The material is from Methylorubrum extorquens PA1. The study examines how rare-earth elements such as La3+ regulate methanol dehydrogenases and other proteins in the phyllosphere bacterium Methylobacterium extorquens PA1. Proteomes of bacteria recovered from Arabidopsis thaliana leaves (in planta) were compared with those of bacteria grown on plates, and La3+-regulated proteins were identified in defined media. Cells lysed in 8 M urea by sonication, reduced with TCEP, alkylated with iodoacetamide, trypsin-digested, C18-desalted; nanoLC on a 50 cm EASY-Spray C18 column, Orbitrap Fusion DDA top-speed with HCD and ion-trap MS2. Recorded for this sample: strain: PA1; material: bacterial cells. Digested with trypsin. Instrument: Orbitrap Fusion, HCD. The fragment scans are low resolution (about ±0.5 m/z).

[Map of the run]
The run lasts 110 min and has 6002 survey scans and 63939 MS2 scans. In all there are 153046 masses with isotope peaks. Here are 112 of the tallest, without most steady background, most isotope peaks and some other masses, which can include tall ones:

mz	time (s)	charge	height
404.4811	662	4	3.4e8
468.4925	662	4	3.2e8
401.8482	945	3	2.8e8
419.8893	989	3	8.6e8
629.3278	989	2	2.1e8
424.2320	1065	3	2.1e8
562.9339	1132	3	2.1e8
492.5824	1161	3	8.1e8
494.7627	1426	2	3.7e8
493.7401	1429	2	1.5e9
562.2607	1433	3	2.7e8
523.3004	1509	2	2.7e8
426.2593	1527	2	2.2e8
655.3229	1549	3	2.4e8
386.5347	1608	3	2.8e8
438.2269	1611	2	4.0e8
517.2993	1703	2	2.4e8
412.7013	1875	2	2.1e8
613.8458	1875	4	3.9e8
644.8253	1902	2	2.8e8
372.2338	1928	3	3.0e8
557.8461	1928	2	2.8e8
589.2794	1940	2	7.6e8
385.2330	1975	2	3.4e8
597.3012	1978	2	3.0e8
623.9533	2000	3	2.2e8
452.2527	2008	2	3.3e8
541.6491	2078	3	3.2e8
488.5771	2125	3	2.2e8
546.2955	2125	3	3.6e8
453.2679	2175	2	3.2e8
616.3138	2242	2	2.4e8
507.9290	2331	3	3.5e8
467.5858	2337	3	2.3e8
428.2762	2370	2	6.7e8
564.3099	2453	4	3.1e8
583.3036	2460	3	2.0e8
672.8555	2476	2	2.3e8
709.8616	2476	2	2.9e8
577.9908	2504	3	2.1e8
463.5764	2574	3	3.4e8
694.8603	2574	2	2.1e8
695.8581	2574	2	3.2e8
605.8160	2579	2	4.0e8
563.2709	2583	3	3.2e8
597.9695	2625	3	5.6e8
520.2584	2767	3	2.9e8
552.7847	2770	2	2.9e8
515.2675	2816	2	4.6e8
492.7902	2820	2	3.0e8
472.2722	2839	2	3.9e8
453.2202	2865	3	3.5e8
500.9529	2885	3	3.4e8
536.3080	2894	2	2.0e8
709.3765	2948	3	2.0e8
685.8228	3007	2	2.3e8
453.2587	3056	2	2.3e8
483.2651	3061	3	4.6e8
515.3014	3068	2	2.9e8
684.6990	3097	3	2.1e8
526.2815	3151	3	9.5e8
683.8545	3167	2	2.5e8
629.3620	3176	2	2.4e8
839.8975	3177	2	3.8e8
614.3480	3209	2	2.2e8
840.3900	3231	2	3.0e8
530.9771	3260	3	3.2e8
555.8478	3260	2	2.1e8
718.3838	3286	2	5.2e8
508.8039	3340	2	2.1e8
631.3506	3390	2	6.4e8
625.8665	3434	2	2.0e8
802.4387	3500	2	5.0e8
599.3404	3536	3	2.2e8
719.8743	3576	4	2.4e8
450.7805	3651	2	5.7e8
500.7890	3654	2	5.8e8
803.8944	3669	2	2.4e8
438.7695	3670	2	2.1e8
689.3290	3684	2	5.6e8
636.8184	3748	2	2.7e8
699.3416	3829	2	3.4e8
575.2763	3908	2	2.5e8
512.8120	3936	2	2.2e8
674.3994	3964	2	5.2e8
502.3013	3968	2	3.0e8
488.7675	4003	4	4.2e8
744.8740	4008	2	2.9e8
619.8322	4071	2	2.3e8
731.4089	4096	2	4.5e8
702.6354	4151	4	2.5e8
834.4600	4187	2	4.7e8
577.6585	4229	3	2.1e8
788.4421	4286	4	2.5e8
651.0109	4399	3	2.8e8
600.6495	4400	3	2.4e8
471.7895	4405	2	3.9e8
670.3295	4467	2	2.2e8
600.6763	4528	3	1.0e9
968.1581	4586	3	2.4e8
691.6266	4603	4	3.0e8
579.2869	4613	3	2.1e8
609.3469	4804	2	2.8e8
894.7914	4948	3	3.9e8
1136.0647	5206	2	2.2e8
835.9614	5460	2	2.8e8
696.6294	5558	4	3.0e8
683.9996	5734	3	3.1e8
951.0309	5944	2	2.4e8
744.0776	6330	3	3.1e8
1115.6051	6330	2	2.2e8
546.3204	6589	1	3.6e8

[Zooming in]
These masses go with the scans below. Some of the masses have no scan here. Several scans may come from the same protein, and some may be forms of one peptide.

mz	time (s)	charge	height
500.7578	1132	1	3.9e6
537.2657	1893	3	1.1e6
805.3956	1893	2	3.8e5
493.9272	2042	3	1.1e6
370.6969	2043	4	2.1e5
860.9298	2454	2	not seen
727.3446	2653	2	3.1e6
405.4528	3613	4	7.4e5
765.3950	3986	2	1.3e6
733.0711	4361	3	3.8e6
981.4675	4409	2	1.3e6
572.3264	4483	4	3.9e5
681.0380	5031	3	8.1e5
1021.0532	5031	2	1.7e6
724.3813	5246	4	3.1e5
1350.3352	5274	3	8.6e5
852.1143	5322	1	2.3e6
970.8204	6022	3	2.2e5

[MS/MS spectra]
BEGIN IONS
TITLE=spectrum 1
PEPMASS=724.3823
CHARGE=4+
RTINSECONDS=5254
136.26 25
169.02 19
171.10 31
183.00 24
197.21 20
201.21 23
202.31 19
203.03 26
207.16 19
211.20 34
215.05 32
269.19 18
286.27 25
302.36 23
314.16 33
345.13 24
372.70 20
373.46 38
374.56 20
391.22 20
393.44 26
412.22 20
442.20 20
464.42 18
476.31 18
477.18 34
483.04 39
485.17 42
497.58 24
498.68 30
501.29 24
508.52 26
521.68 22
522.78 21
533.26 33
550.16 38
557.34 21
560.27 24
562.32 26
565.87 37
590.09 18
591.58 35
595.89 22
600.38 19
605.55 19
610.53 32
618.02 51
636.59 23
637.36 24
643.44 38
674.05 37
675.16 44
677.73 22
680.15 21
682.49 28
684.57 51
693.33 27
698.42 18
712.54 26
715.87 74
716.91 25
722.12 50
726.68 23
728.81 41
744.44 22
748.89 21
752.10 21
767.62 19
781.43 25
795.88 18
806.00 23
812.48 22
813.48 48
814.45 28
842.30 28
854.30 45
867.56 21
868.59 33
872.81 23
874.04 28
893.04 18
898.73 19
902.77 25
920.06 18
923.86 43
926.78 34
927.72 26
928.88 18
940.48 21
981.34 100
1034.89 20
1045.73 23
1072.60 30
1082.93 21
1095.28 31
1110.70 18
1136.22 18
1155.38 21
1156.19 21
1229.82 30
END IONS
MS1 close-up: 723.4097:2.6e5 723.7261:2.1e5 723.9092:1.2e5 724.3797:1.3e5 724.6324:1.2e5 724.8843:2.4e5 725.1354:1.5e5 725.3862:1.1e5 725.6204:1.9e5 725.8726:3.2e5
ID: unassigned

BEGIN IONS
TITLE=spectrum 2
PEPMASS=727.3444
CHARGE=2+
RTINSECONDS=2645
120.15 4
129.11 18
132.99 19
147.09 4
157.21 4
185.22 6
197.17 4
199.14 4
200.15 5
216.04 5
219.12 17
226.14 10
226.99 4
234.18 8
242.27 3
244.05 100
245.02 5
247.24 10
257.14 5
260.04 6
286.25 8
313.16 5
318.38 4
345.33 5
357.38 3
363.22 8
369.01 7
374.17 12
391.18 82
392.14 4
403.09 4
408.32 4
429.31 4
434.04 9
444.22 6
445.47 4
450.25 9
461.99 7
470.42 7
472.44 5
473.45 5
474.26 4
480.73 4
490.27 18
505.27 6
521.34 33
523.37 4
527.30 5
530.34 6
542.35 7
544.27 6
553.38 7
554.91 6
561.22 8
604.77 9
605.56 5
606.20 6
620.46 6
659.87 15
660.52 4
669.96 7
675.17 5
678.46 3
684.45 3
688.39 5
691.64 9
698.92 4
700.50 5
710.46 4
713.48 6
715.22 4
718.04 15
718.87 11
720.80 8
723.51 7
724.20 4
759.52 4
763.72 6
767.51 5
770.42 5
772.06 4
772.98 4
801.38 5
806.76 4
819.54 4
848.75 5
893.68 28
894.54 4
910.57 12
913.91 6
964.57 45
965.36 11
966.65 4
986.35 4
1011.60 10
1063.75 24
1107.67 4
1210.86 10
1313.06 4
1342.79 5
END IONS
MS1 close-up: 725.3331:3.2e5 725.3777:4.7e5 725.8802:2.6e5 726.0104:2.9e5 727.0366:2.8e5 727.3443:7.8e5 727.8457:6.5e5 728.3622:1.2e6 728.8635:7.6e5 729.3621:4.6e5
ID: DQFVASDAVASESK, probability 99%
Source protein: DUF3313 domain-containing protein (KEC54_18850, A0A1P8QRK5, Methylorubrum extorquens)
Interpreted peaks:
120.15 → immonium F
129.11 → y1-H2O
147.09 → y1
226.14 → b2-H2O
234.18 → y2
244.05 → b2
345.33 → y3-H2O
374.17 → b3-NH3
391.18 → b3
392.14 → b3+i
450.25 → y4
472.44 → b4-H2O
490.27 → b4
521.34 → y5
544.27 → b5-NH3
561.22 → b5
691.64 → y7
893.68 → y9
894.54 → y9+i
964.57 → y10
1063.75 → y11
1210.86 → y12

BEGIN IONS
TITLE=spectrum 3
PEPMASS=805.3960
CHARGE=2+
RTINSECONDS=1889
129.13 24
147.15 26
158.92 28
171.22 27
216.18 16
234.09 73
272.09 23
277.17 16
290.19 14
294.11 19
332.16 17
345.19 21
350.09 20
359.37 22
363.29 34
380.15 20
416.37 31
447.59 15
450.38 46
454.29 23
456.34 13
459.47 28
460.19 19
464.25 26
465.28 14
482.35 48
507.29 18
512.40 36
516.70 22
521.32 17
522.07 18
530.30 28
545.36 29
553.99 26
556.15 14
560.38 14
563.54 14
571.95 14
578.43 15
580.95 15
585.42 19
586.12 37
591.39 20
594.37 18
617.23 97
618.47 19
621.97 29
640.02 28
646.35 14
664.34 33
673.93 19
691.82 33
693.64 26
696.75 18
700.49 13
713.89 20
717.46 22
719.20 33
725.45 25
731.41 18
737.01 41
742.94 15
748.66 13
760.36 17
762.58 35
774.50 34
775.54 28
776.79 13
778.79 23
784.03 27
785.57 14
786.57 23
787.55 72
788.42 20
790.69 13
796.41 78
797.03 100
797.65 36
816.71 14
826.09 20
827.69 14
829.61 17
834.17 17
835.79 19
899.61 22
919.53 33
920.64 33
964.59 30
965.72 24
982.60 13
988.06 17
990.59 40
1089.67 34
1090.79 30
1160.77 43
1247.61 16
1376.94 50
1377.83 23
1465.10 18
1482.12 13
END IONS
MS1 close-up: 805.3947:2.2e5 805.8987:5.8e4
Against scan 2, this peptide measures about 156.10 Da heavier. Recurring here: that scan's y1, y2, y4, y5 and y10. Moved by the same mass: scan 2's b4 to 646.35 (b5 here), b5 to 717.46 (b6 here).
ID: RDQFVASDAVASESK, probability 99%
Source protein: DUF3313 domain-containing protein (KEC54_18850, A0A1P8QRK5, Methylorubrum extorquens)
Interpreted peaks:
147.15 → y1
234.09 → y2
363.29 → y3
450.38 → y4
521.32 → y5
530.30 → b4-NH3
646.35 → b5
700.49 → b6-NH3
717.46 → b6
786.57 → b7-H2O
787.55 → b7-NH3
788.42 → b7-NH3+i
796.41 → parent-H2O²⁺
919.53 → b8
964.59 → y10
990.59 → b9
1089.67 → b10
1160.77 → b11
1247.61 → b12

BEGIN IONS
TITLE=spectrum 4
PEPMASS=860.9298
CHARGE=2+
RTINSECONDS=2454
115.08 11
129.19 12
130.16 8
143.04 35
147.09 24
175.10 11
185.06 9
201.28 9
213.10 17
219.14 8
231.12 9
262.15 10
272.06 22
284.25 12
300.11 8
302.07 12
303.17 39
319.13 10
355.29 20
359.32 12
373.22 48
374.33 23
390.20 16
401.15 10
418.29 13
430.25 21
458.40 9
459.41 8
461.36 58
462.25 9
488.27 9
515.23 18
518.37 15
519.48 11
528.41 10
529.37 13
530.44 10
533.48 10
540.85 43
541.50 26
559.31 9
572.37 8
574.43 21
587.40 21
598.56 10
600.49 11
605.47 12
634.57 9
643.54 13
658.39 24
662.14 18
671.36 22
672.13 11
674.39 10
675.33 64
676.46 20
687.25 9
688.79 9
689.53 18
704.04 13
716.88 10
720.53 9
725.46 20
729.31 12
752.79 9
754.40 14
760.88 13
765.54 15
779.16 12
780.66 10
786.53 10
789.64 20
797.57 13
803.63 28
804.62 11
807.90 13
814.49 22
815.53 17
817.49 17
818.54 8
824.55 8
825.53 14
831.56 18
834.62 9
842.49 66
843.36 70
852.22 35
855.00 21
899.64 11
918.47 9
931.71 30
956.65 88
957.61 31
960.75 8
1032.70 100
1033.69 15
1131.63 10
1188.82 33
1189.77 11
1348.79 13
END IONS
ID: AAETC[Carbamidomethyl]GVTQQTLSAGVK, probability 99%
Source protein: LysR family transcriptional regulator (BK022_05305, A0A1S1P8E1, Methylorubrum extorquens)
Interpreted peaks:
115.08 → a2
129.19 → y1-H2O
143.04 → b2
147.09 → y1
272.06 → b3
303.17 → y3
355.29 → b4-H2O
373.22 → b4
461.36 → y5
462.25 → y5+i
515.23 → b5-H2O
572.37 → b6-H2O
574.43 → y6
671.36 → b7-H2O
675.33 → y7
676.46 → y7+i
689.53 → b7
725.46 → y14²⁺
786.53 → y8-NH3
803.63 → y8
804.62 → y8+i
825.53 → y16²⁺
852.22 → parent-H2O²⁺
918.47 → b9
931.71 → y9
1032.70 → y10
1033.69 → y10+i
1131.63 → y11
1188.82 → y12
1189.77 → y12+i
1348.79 → y13

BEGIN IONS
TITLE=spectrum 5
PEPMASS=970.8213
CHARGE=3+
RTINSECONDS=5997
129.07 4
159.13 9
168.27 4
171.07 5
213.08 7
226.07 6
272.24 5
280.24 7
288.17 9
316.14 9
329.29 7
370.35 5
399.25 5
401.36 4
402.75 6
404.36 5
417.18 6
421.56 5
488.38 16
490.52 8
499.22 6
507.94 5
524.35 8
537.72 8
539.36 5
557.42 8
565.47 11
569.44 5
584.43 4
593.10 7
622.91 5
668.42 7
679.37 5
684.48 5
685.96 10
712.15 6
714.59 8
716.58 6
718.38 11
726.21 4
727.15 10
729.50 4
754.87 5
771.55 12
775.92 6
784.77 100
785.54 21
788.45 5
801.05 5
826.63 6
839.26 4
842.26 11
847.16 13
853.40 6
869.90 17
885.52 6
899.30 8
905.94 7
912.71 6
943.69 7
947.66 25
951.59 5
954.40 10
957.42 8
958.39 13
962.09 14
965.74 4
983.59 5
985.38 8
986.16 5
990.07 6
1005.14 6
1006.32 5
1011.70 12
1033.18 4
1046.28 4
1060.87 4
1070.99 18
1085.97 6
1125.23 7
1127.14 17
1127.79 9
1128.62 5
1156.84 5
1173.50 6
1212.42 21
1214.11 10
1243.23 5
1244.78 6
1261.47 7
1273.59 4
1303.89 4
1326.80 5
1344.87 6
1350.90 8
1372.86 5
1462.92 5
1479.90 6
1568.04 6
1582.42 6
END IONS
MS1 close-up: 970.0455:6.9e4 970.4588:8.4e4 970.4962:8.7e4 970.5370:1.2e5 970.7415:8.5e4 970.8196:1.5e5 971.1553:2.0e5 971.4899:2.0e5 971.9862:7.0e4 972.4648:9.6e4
ID: APGFDGILGDMVGLPPEWTDKGPGVSAAR, probability 99%
Source protein: DUF3313 domain-containing protein (KEC54_18850, A0A1P8QRK5, Methylorubrum extorquens)
Interpreted peaks:
159.13 → immonium W
404.36 → y4
488.38 → b5
714.59 → y8
727.15 → y14-H2O²⁺
771.55 → b8
784.77 → y15²⁺
847.16 → y25³⁺
869.90 → y17²⁺
943.69 → b10
1070.99 → y21²⁺
1127.14 → y22²⁺
1212.42 → y24²⁺
1244.78 → y12
1568.04 → y15

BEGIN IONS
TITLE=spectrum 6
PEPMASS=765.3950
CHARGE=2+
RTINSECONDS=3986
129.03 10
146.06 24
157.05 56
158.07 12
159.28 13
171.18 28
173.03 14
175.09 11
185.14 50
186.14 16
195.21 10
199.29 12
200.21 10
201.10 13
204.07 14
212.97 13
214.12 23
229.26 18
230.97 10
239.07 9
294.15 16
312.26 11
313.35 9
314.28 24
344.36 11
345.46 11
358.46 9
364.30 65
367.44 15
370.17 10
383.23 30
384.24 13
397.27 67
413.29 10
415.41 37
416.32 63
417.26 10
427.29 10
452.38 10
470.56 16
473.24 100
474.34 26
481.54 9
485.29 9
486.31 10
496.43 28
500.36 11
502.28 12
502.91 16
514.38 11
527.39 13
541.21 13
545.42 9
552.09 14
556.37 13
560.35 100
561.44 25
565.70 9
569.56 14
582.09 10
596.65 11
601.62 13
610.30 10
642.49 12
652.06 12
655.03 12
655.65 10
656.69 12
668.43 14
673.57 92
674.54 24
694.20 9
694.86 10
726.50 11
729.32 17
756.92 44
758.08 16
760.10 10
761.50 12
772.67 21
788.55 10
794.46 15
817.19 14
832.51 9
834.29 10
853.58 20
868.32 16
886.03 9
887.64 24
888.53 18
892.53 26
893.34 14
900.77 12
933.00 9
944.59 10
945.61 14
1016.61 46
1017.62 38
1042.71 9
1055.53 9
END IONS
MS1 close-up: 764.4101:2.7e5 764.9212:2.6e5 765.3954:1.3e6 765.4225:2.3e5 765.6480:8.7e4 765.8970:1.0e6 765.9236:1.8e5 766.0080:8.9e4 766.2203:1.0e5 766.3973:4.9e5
ID: AIETVEDVLSGPSGR, probability 99%
Source protein: DUF4164 domain-containing protein (KEC54_13285, A0A2N9ARW4, Methylorubrum extorquens)
Interpreted peaks:
157.05 → a2 or y1-H2O
175.09 → y1
185.14 → b2
314.28 → b3
397.27 → b4-H2O
415.41 → b4
416.32 → y4
417.26 → y4+i
473.24 → y5
474.34 → y5+i
486.31 → a5
496.43 → b5-H2O
514.38 → b5
560.35 → y6
561.44 → y6+i
673.57 → y7
674.54 → y7+i
772.67 → y8
887.64 → y9
1016.61 → y10

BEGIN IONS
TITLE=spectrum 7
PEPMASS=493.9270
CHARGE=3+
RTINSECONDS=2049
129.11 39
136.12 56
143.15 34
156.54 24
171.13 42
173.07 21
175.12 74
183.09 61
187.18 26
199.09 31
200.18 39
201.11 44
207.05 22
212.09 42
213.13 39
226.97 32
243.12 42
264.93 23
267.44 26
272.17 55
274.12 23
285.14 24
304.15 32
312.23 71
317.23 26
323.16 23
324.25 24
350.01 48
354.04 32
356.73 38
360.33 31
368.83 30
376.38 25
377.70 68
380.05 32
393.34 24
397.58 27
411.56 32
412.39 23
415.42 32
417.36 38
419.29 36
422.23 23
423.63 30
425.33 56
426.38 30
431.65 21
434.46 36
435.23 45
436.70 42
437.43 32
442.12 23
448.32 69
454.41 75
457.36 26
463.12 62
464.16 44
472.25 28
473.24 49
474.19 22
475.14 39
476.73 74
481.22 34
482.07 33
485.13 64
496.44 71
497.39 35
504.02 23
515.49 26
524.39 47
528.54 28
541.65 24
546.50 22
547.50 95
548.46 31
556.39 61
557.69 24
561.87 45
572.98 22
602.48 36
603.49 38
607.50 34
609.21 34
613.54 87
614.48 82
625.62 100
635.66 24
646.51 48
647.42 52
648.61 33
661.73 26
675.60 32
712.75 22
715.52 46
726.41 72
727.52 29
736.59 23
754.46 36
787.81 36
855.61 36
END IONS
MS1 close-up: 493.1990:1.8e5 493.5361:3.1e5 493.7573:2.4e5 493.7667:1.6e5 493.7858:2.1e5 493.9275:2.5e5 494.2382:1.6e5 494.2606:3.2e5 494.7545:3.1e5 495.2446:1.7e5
ID: RQDGVGLEEALHR, probability 99%
Source protein: DUF4164 domain-containing protein (KEC54_13285, A0A2N9ARW4, Methylorubrum extorquens)
Interpreted peaks:
129.11 → a1
175.12 → y1
285.14 → b2
312.23 → y2
377.70 → y6²⁺
425.33 → y3
434.46 → y7²⁺
442.12 → y12³⁺
457.36 → b4
463.12 → y8²⁺
496.44 → y4
528.54 → b10²⁺
556.39 → b5
625.62 → y5
726.41 → b7
727.52 → b7+i
754.46 → y6
855.61 → b8

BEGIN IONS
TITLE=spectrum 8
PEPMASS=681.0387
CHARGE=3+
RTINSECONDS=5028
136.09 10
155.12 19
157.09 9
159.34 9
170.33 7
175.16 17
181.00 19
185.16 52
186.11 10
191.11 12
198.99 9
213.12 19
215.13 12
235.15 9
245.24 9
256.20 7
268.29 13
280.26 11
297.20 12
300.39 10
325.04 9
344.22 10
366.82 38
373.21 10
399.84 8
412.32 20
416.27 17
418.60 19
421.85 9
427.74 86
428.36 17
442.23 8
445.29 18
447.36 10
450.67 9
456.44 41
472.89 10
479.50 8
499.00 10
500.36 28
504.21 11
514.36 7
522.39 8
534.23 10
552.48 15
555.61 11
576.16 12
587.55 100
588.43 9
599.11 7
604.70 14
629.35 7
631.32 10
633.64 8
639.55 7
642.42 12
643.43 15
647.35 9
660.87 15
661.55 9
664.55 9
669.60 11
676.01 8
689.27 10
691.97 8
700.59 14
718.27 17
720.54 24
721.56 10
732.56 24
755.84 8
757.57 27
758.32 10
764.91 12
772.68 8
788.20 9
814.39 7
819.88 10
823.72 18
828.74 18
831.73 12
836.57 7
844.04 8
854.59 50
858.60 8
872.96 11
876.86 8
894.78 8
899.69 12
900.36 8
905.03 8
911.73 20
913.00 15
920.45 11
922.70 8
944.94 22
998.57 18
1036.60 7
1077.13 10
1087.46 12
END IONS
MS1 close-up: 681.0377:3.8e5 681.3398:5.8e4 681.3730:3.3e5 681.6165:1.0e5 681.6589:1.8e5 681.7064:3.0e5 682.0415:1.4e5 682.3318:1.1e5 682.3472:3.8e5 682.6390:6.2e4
ID: IVPTVFSEAVSGPGLSPVER, probability 99%
Source protein: DUF3313 domain-containing protein (KEC54_18850, A0A1P8QRK5, Methylorubrum extorquens)
Interpreted peaks:
175.16 → y1
185.16 → a2
427.74 → y8²⁺
456.44 → y9²⁺
500.36 → y4
522.39 → b10²⁺
587.55 → y5
588.43 → y5+i
639.55 → b6-H2O
700.59 → y6
757.57 → y7
836.57 → y8-H2O
854.59 → y8
911.73 → y9
998.57 → y10

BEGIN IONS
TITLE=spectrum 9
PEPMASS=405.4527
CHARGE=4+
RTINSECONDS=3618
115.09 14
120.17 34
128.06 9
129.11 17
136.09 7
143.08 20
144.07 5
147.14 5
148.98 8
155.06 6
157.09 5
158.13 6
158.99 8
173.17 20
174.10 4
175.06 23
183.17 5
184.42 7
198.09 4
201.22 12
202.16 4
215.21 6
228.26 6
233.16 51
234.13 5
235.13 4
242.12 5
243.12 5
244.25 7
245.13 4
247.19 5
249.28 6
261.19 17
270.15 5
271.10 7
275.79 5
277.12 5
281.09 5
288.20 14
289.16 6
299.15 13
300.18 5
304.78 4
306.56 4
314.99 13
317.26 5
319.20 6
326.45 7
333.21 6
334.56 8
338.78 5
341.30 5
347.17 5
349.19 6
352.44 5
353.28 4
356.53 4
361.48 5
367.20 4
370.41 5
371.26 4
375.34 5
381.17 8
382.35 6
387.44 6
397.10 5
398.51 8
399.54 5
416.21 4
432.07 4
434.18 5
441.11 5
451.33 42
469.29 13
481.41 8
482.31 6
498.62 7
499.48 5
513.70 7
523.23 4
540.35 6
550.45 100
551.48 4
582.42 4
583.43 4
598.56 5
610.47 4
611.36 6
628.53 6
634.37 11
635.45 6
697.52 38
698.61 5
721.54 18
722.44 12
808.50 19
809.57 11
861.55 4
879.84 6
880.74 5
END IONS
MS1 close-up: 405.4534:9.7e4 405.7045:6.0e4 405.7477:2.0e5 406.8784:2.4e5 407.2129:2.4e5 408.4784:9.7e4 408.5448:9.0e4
ID: no reliable match

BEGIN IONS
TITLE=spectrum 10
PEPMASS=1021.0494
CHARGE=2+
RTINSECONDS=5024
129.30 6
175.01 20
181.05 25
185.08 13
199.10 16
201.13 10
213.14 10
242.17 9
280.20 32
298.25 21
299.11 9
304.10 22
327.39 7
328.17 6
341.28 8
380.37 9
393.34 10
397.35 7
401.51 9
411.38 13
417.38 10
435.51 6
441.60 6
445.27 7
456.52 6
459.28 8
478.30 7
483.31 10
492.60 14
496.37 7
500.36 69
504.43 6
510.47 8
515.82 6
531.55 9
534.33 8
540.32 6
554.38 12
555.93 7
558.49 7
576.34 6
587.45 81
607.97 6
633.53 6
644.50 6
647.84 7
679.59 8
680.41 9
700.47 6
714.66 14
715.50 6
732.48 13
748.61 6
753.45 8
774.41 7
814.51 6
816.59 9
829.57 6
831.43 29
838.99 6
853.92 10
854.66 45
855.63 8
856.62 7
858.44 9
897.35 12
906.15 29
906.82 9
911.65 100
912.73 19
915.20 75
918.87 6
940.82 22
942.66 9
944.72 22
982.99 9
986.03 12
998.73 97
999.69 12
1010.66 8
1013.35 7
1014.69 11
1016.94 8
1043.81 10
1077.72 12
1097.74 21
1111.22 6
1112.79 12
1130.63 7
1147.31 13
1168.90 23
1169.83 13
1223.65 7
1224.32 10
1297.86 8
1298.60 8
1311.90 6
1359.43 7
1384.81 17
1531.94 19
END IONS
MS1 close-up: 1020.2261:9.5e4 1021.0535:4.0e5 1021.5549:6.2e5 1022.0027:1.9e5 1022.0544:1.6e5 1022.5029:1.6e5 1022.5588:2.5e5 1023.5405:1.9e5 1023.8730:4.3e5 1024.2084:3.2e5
Same neutral mass as scan 8, in a different charge state and at about the same time. The peaks in common include scan 8's y1, y4, y5, y6, y8, y9 and y10.
ID: IVPTVFSEAVSGPGLSPVER, probability 99%
Source protein: DUF3313 domain-containing protein (KEC54_18850, A0A1P8QRK5, Methylorubrum extorquens)
Interpreted peaks:
175.01 → y1
213.14 → b2
304.10 → y2
393.34 → b4-H2O
411.38 → b4
483.31 → y4-NH3
492.60 → b5-H2O
500.36 → y4
510.47 → b5
587.45 → y5
700.47 → y6
854.66 → y8
911.65 → y9
912.73 → y9+i
915.20 → y18²⁺
944.72 → b9
998.73 → y10
999.69 → y10+i
1043.81 → b10
1097.74 → y11
1112.79 → b11-H2O
1130.63 → b11
1168.90 → y12
1297.86 → y13
1384.81 → y14
1531.94 → y15

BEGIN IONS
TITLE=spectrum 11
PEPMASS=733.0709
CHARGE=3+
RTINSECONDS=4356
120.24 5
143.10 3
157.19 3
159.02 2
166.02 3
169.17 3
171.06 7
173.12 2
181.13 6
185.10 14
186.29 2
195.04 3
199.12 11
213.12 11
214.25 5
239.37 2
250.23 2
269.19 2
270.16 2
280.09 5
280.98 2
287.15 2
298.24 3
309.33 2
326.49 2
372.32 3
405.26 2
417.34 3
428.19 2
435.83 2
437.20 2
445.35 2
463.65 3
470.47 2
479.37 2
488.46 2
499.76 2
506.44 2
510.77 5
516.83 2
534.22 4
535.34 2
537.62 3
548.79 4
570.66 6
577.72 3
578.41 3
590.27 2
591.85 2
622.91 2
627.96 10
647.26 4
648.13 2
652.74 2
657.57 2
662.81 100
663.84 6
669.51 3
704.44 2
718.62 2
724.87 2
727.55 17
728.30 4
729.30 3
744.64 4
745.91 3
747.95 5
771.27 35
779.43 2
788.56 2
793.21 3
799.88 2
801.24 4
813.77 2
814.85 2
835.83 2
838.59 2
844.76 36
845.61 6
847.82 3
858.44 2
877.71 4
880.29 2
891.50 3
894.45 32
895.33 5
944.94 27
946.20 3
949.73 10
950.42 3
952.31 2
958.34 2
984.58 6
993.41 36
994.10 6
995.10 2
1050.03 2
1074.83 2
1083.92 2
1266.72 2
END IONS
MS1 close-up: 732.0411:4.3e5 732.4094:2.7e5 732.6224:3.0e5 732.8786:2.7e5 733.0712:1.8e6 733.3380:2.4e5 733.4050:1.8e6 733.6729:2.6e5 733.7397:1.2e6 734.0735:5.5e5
ID: IVPTVFSEAVSGPGLSPVERR, probability 99%
Source protein: DUF3313 domain-containing protein (KEC54_18850, A0A1P8QRK5, Methylorubrum extorquens)
Interpreted peaks:
510.77 → b5
657.57 → b6
662.81 → y19³⁺ or b14-H2O²⁺
744.64 → b7
771.27 → y15²⁺
844.76 → y16²⁺
894.45 → y17²⁺
944.94 → y18²⁺ or b9
993.41 → y19²⁺

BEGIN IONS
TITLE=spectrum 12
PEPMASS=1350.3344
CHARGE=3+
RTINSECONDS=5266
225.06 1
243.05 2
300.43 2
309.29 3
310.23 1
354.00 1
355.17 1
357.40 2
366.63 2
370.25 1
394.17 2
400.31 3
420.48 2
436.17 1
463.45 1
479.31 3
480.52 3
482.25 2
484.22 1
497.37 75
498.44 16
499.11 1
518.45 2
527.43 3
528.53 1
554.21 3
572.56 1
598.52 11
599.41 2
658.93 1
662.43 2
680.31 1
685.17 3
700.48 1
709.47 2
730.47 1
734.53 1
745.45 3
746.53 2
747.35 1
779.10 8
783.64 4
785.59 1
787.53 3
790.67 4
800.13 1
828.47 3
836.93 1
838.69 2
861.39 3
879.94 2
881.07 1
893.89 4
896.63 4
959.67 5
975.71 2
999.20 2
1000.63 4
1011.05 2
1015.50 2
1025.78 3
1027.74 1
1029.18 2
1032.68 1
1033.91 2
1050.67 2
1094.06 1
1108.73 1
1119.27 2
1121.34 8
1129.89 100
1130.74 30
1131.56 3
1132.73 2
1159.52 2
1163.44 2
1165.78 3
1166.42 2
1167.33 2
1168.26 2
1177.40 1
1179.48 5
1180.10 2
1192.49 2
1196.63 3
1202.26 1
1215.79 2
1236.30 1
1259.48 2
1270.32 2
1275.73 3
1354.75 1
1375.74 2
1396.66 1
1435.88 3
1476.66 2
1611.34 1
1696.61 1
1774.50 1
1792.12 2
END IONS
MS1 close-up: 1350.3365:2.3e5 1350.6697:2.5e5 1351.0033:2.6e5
ID: no peptide assigned

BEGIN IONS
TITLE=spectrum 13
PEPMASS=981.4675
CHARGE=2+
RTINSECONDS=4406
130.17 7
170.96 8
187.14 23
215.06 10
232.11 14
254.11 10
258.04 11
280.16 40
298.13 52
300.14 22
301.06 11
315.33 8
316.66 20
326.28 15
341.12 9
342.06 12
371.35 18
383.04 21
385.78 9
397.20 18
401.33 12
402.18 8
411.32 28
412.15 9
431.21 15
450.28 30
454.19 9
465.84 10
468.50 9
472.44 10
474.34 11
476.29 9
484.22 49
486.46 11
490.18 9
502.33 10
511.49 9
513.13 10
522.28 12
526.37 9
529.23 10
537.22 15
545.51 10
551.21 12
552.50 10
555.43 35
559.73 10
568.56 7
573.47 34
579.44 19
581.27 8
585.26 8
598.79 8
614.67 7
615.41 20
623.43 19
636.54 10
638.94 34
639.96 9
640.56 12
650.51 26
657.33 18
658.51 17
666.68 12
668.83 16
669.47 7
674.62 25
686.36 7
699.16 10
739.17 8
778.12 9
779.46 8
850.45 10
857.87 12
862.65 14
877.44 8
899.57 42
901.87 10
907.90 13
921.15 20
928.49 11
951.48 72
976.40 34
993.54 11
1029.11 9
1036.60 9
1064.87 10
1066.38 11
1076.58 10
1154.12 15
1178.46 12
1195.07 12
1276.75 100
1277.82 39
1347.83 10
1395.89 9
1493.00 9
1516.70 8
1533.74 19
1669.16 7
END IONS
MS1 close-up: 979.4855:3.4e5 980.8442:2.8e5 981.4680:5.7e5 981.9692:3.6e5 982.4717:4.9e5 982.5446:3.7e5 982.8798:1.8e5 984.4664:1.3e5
ID: ITTLGEAPLDPDC[Carbamidomethyl]EAFGR, probability 99%
Source protein: DUF3313 domain-containing protein (KEC54_18850, A0A1P8QRK5, Methylorubrum extorquens)
Interpreted peaks:
187.14 → a2
232.11 → y2
298.13 → b3-H2O
401.33 → a4
411.32 → b4-H2O
412.15 → b4-H2O+i
450.28 → y4
486.46 → b5
579.44 → y5
615.41 → b6
638.94 → y11²⁺
669.47 → b7-NH3
674.62 → y12²⁺
686.36 → b7
739.17 → y13²⁺
951.48 → y8
993.54 → b10-H2O
1066.38 → y9
1276.75 → y11
1277.82 → y11+i
1516.70 → y14-NH3
1533.74 → y14

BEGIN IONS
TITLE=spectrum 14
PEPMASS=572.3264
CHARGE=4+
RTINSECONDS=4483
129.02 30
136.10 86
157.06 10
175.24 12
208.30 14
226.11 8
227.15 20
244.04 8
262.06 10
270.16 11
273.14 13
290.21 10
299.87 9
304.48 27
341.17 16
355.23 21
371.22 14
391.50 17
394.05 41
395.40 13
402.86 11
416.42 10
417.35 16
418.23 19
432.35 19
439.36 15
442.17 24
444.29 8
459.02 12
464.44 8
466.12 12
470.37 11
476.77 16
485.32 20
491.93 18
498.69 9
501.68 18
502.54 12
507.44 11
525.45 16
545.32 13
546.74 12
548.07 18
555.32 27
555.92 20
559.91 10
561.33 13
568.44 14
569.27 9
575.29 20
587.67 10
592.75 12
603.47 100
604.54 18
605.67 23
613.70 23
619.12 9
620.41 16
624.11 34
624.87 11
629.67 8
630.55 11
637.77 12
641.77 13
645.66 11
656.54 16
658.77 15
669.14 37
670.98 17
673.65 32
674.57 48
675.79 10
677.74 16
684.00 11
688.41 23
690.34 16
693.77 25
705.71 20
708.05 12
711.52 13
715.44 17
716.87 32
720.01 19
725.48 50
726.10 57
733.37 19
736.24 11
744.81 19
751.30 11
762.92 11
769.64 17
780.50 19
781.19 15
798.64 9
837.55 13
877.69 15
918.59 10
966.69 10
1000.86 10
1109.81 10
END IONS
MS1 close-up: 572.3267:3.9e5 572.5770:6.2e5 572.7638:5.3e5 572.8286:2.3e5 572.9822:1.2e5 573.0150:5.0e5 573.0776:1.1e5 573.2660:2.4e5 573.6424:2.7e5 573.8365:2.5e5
ID: IRDKLVGILTPENYASVLER, probability 99%
Source protein: Periplasmic protein thiol:disulfide oxidoreductase, cytochrome c-type biogenesis (ccmG, A0A2N9ARF2, Methylorubrum extorquens)
Interpreted peaks:
136.10 → immonium Y
175.24 → y1
304.48 → y2
417.35 → y3
603.47 → y5
604.54 → y5+i
624.11 → b17³⁺
674.57 → y6
837.55 → y7
1109.81 → b10

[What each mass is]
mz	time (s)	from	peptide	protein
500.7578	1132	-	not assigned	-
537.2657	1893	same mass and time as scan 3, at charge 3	RDQFVASDAVASESK	DUF3313 domain-containing protein (A0A1P8QRK5)
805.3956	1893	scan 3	RDQFVASDAVASESK	DUF3313 domain-containing protein (A0A1P8QRK5)
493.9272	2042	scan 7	RQDGVGLEEALHR	DUF4164 domain-containing protein (A0A2N9ARW4)
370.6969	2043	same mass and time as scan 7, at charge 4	RQDGVGLEEALHR	DUF4164 domain-containing protein (A0A2N9ARW4)
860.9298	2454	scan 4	AAETC[Carbamidomethyl]GVTQQTLSAGVK	LysR family transcriptional regulator (A0A1S1P8E1)
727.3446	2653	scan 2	DQFVASDAVASESK	DUF3313 domain-containing protein (A0A1P8QRK5)
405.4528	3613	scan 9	not assigned	-
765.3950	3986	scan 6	AIETVEDVLSGPSGR	DUF4164 domain-containing protein (A0A2N9ARW4)
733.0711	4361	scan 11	IVPTVFSEAVSGPGLSPVERR	DUF3313 domain-containing protein (A0A1P8QRK5)
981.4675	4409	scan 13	ITTLGEAPLDPDC[Carbamidomethyl]EAFGR	DUF3313 domain-containing protein (A0A1P8QRK5)
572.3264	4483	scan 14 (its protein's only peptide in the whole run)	IRDKLVGILTPENYASVLER	ccmG (rests on one peptide)
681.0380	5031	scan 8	IVPTVFSEAVSGPGLSPVER	DUF3313 domain-containing protein (A0A1P8QRK5)
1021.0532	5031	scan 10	IVPTVFSEAVSGPGLSPVER	DUF3313 domain-containing protein (A0A1P8QRK5)
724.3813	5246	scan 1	not assigned	-
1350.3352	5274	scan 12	not assigned	-
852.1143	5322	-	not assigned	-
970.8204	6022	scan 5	APGFDGILGDMVGLPPEWTDKGPGVSAAR	DUF3313 domain-containing protein (A0A1P8QRK5)

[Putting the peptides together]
- Scans 2, 3, 5, 8, 10, 11 and 13: 6 peptides of DUF3313 domain-containing protein (KEC54_18850, A0A1P8QRK5, Methylorubrum extorquens). These scans cover residues 41-55, 71-91 and 249-295 of its 295 residues.
- Scans 6 and 7: 2 peptides of DUF4164 domain-containing protein (KEC54_13285, A0A2N9ARW4, Methylorubrum extorquens). These scans cover residues 13-25 and 92-106 of its 106 residues.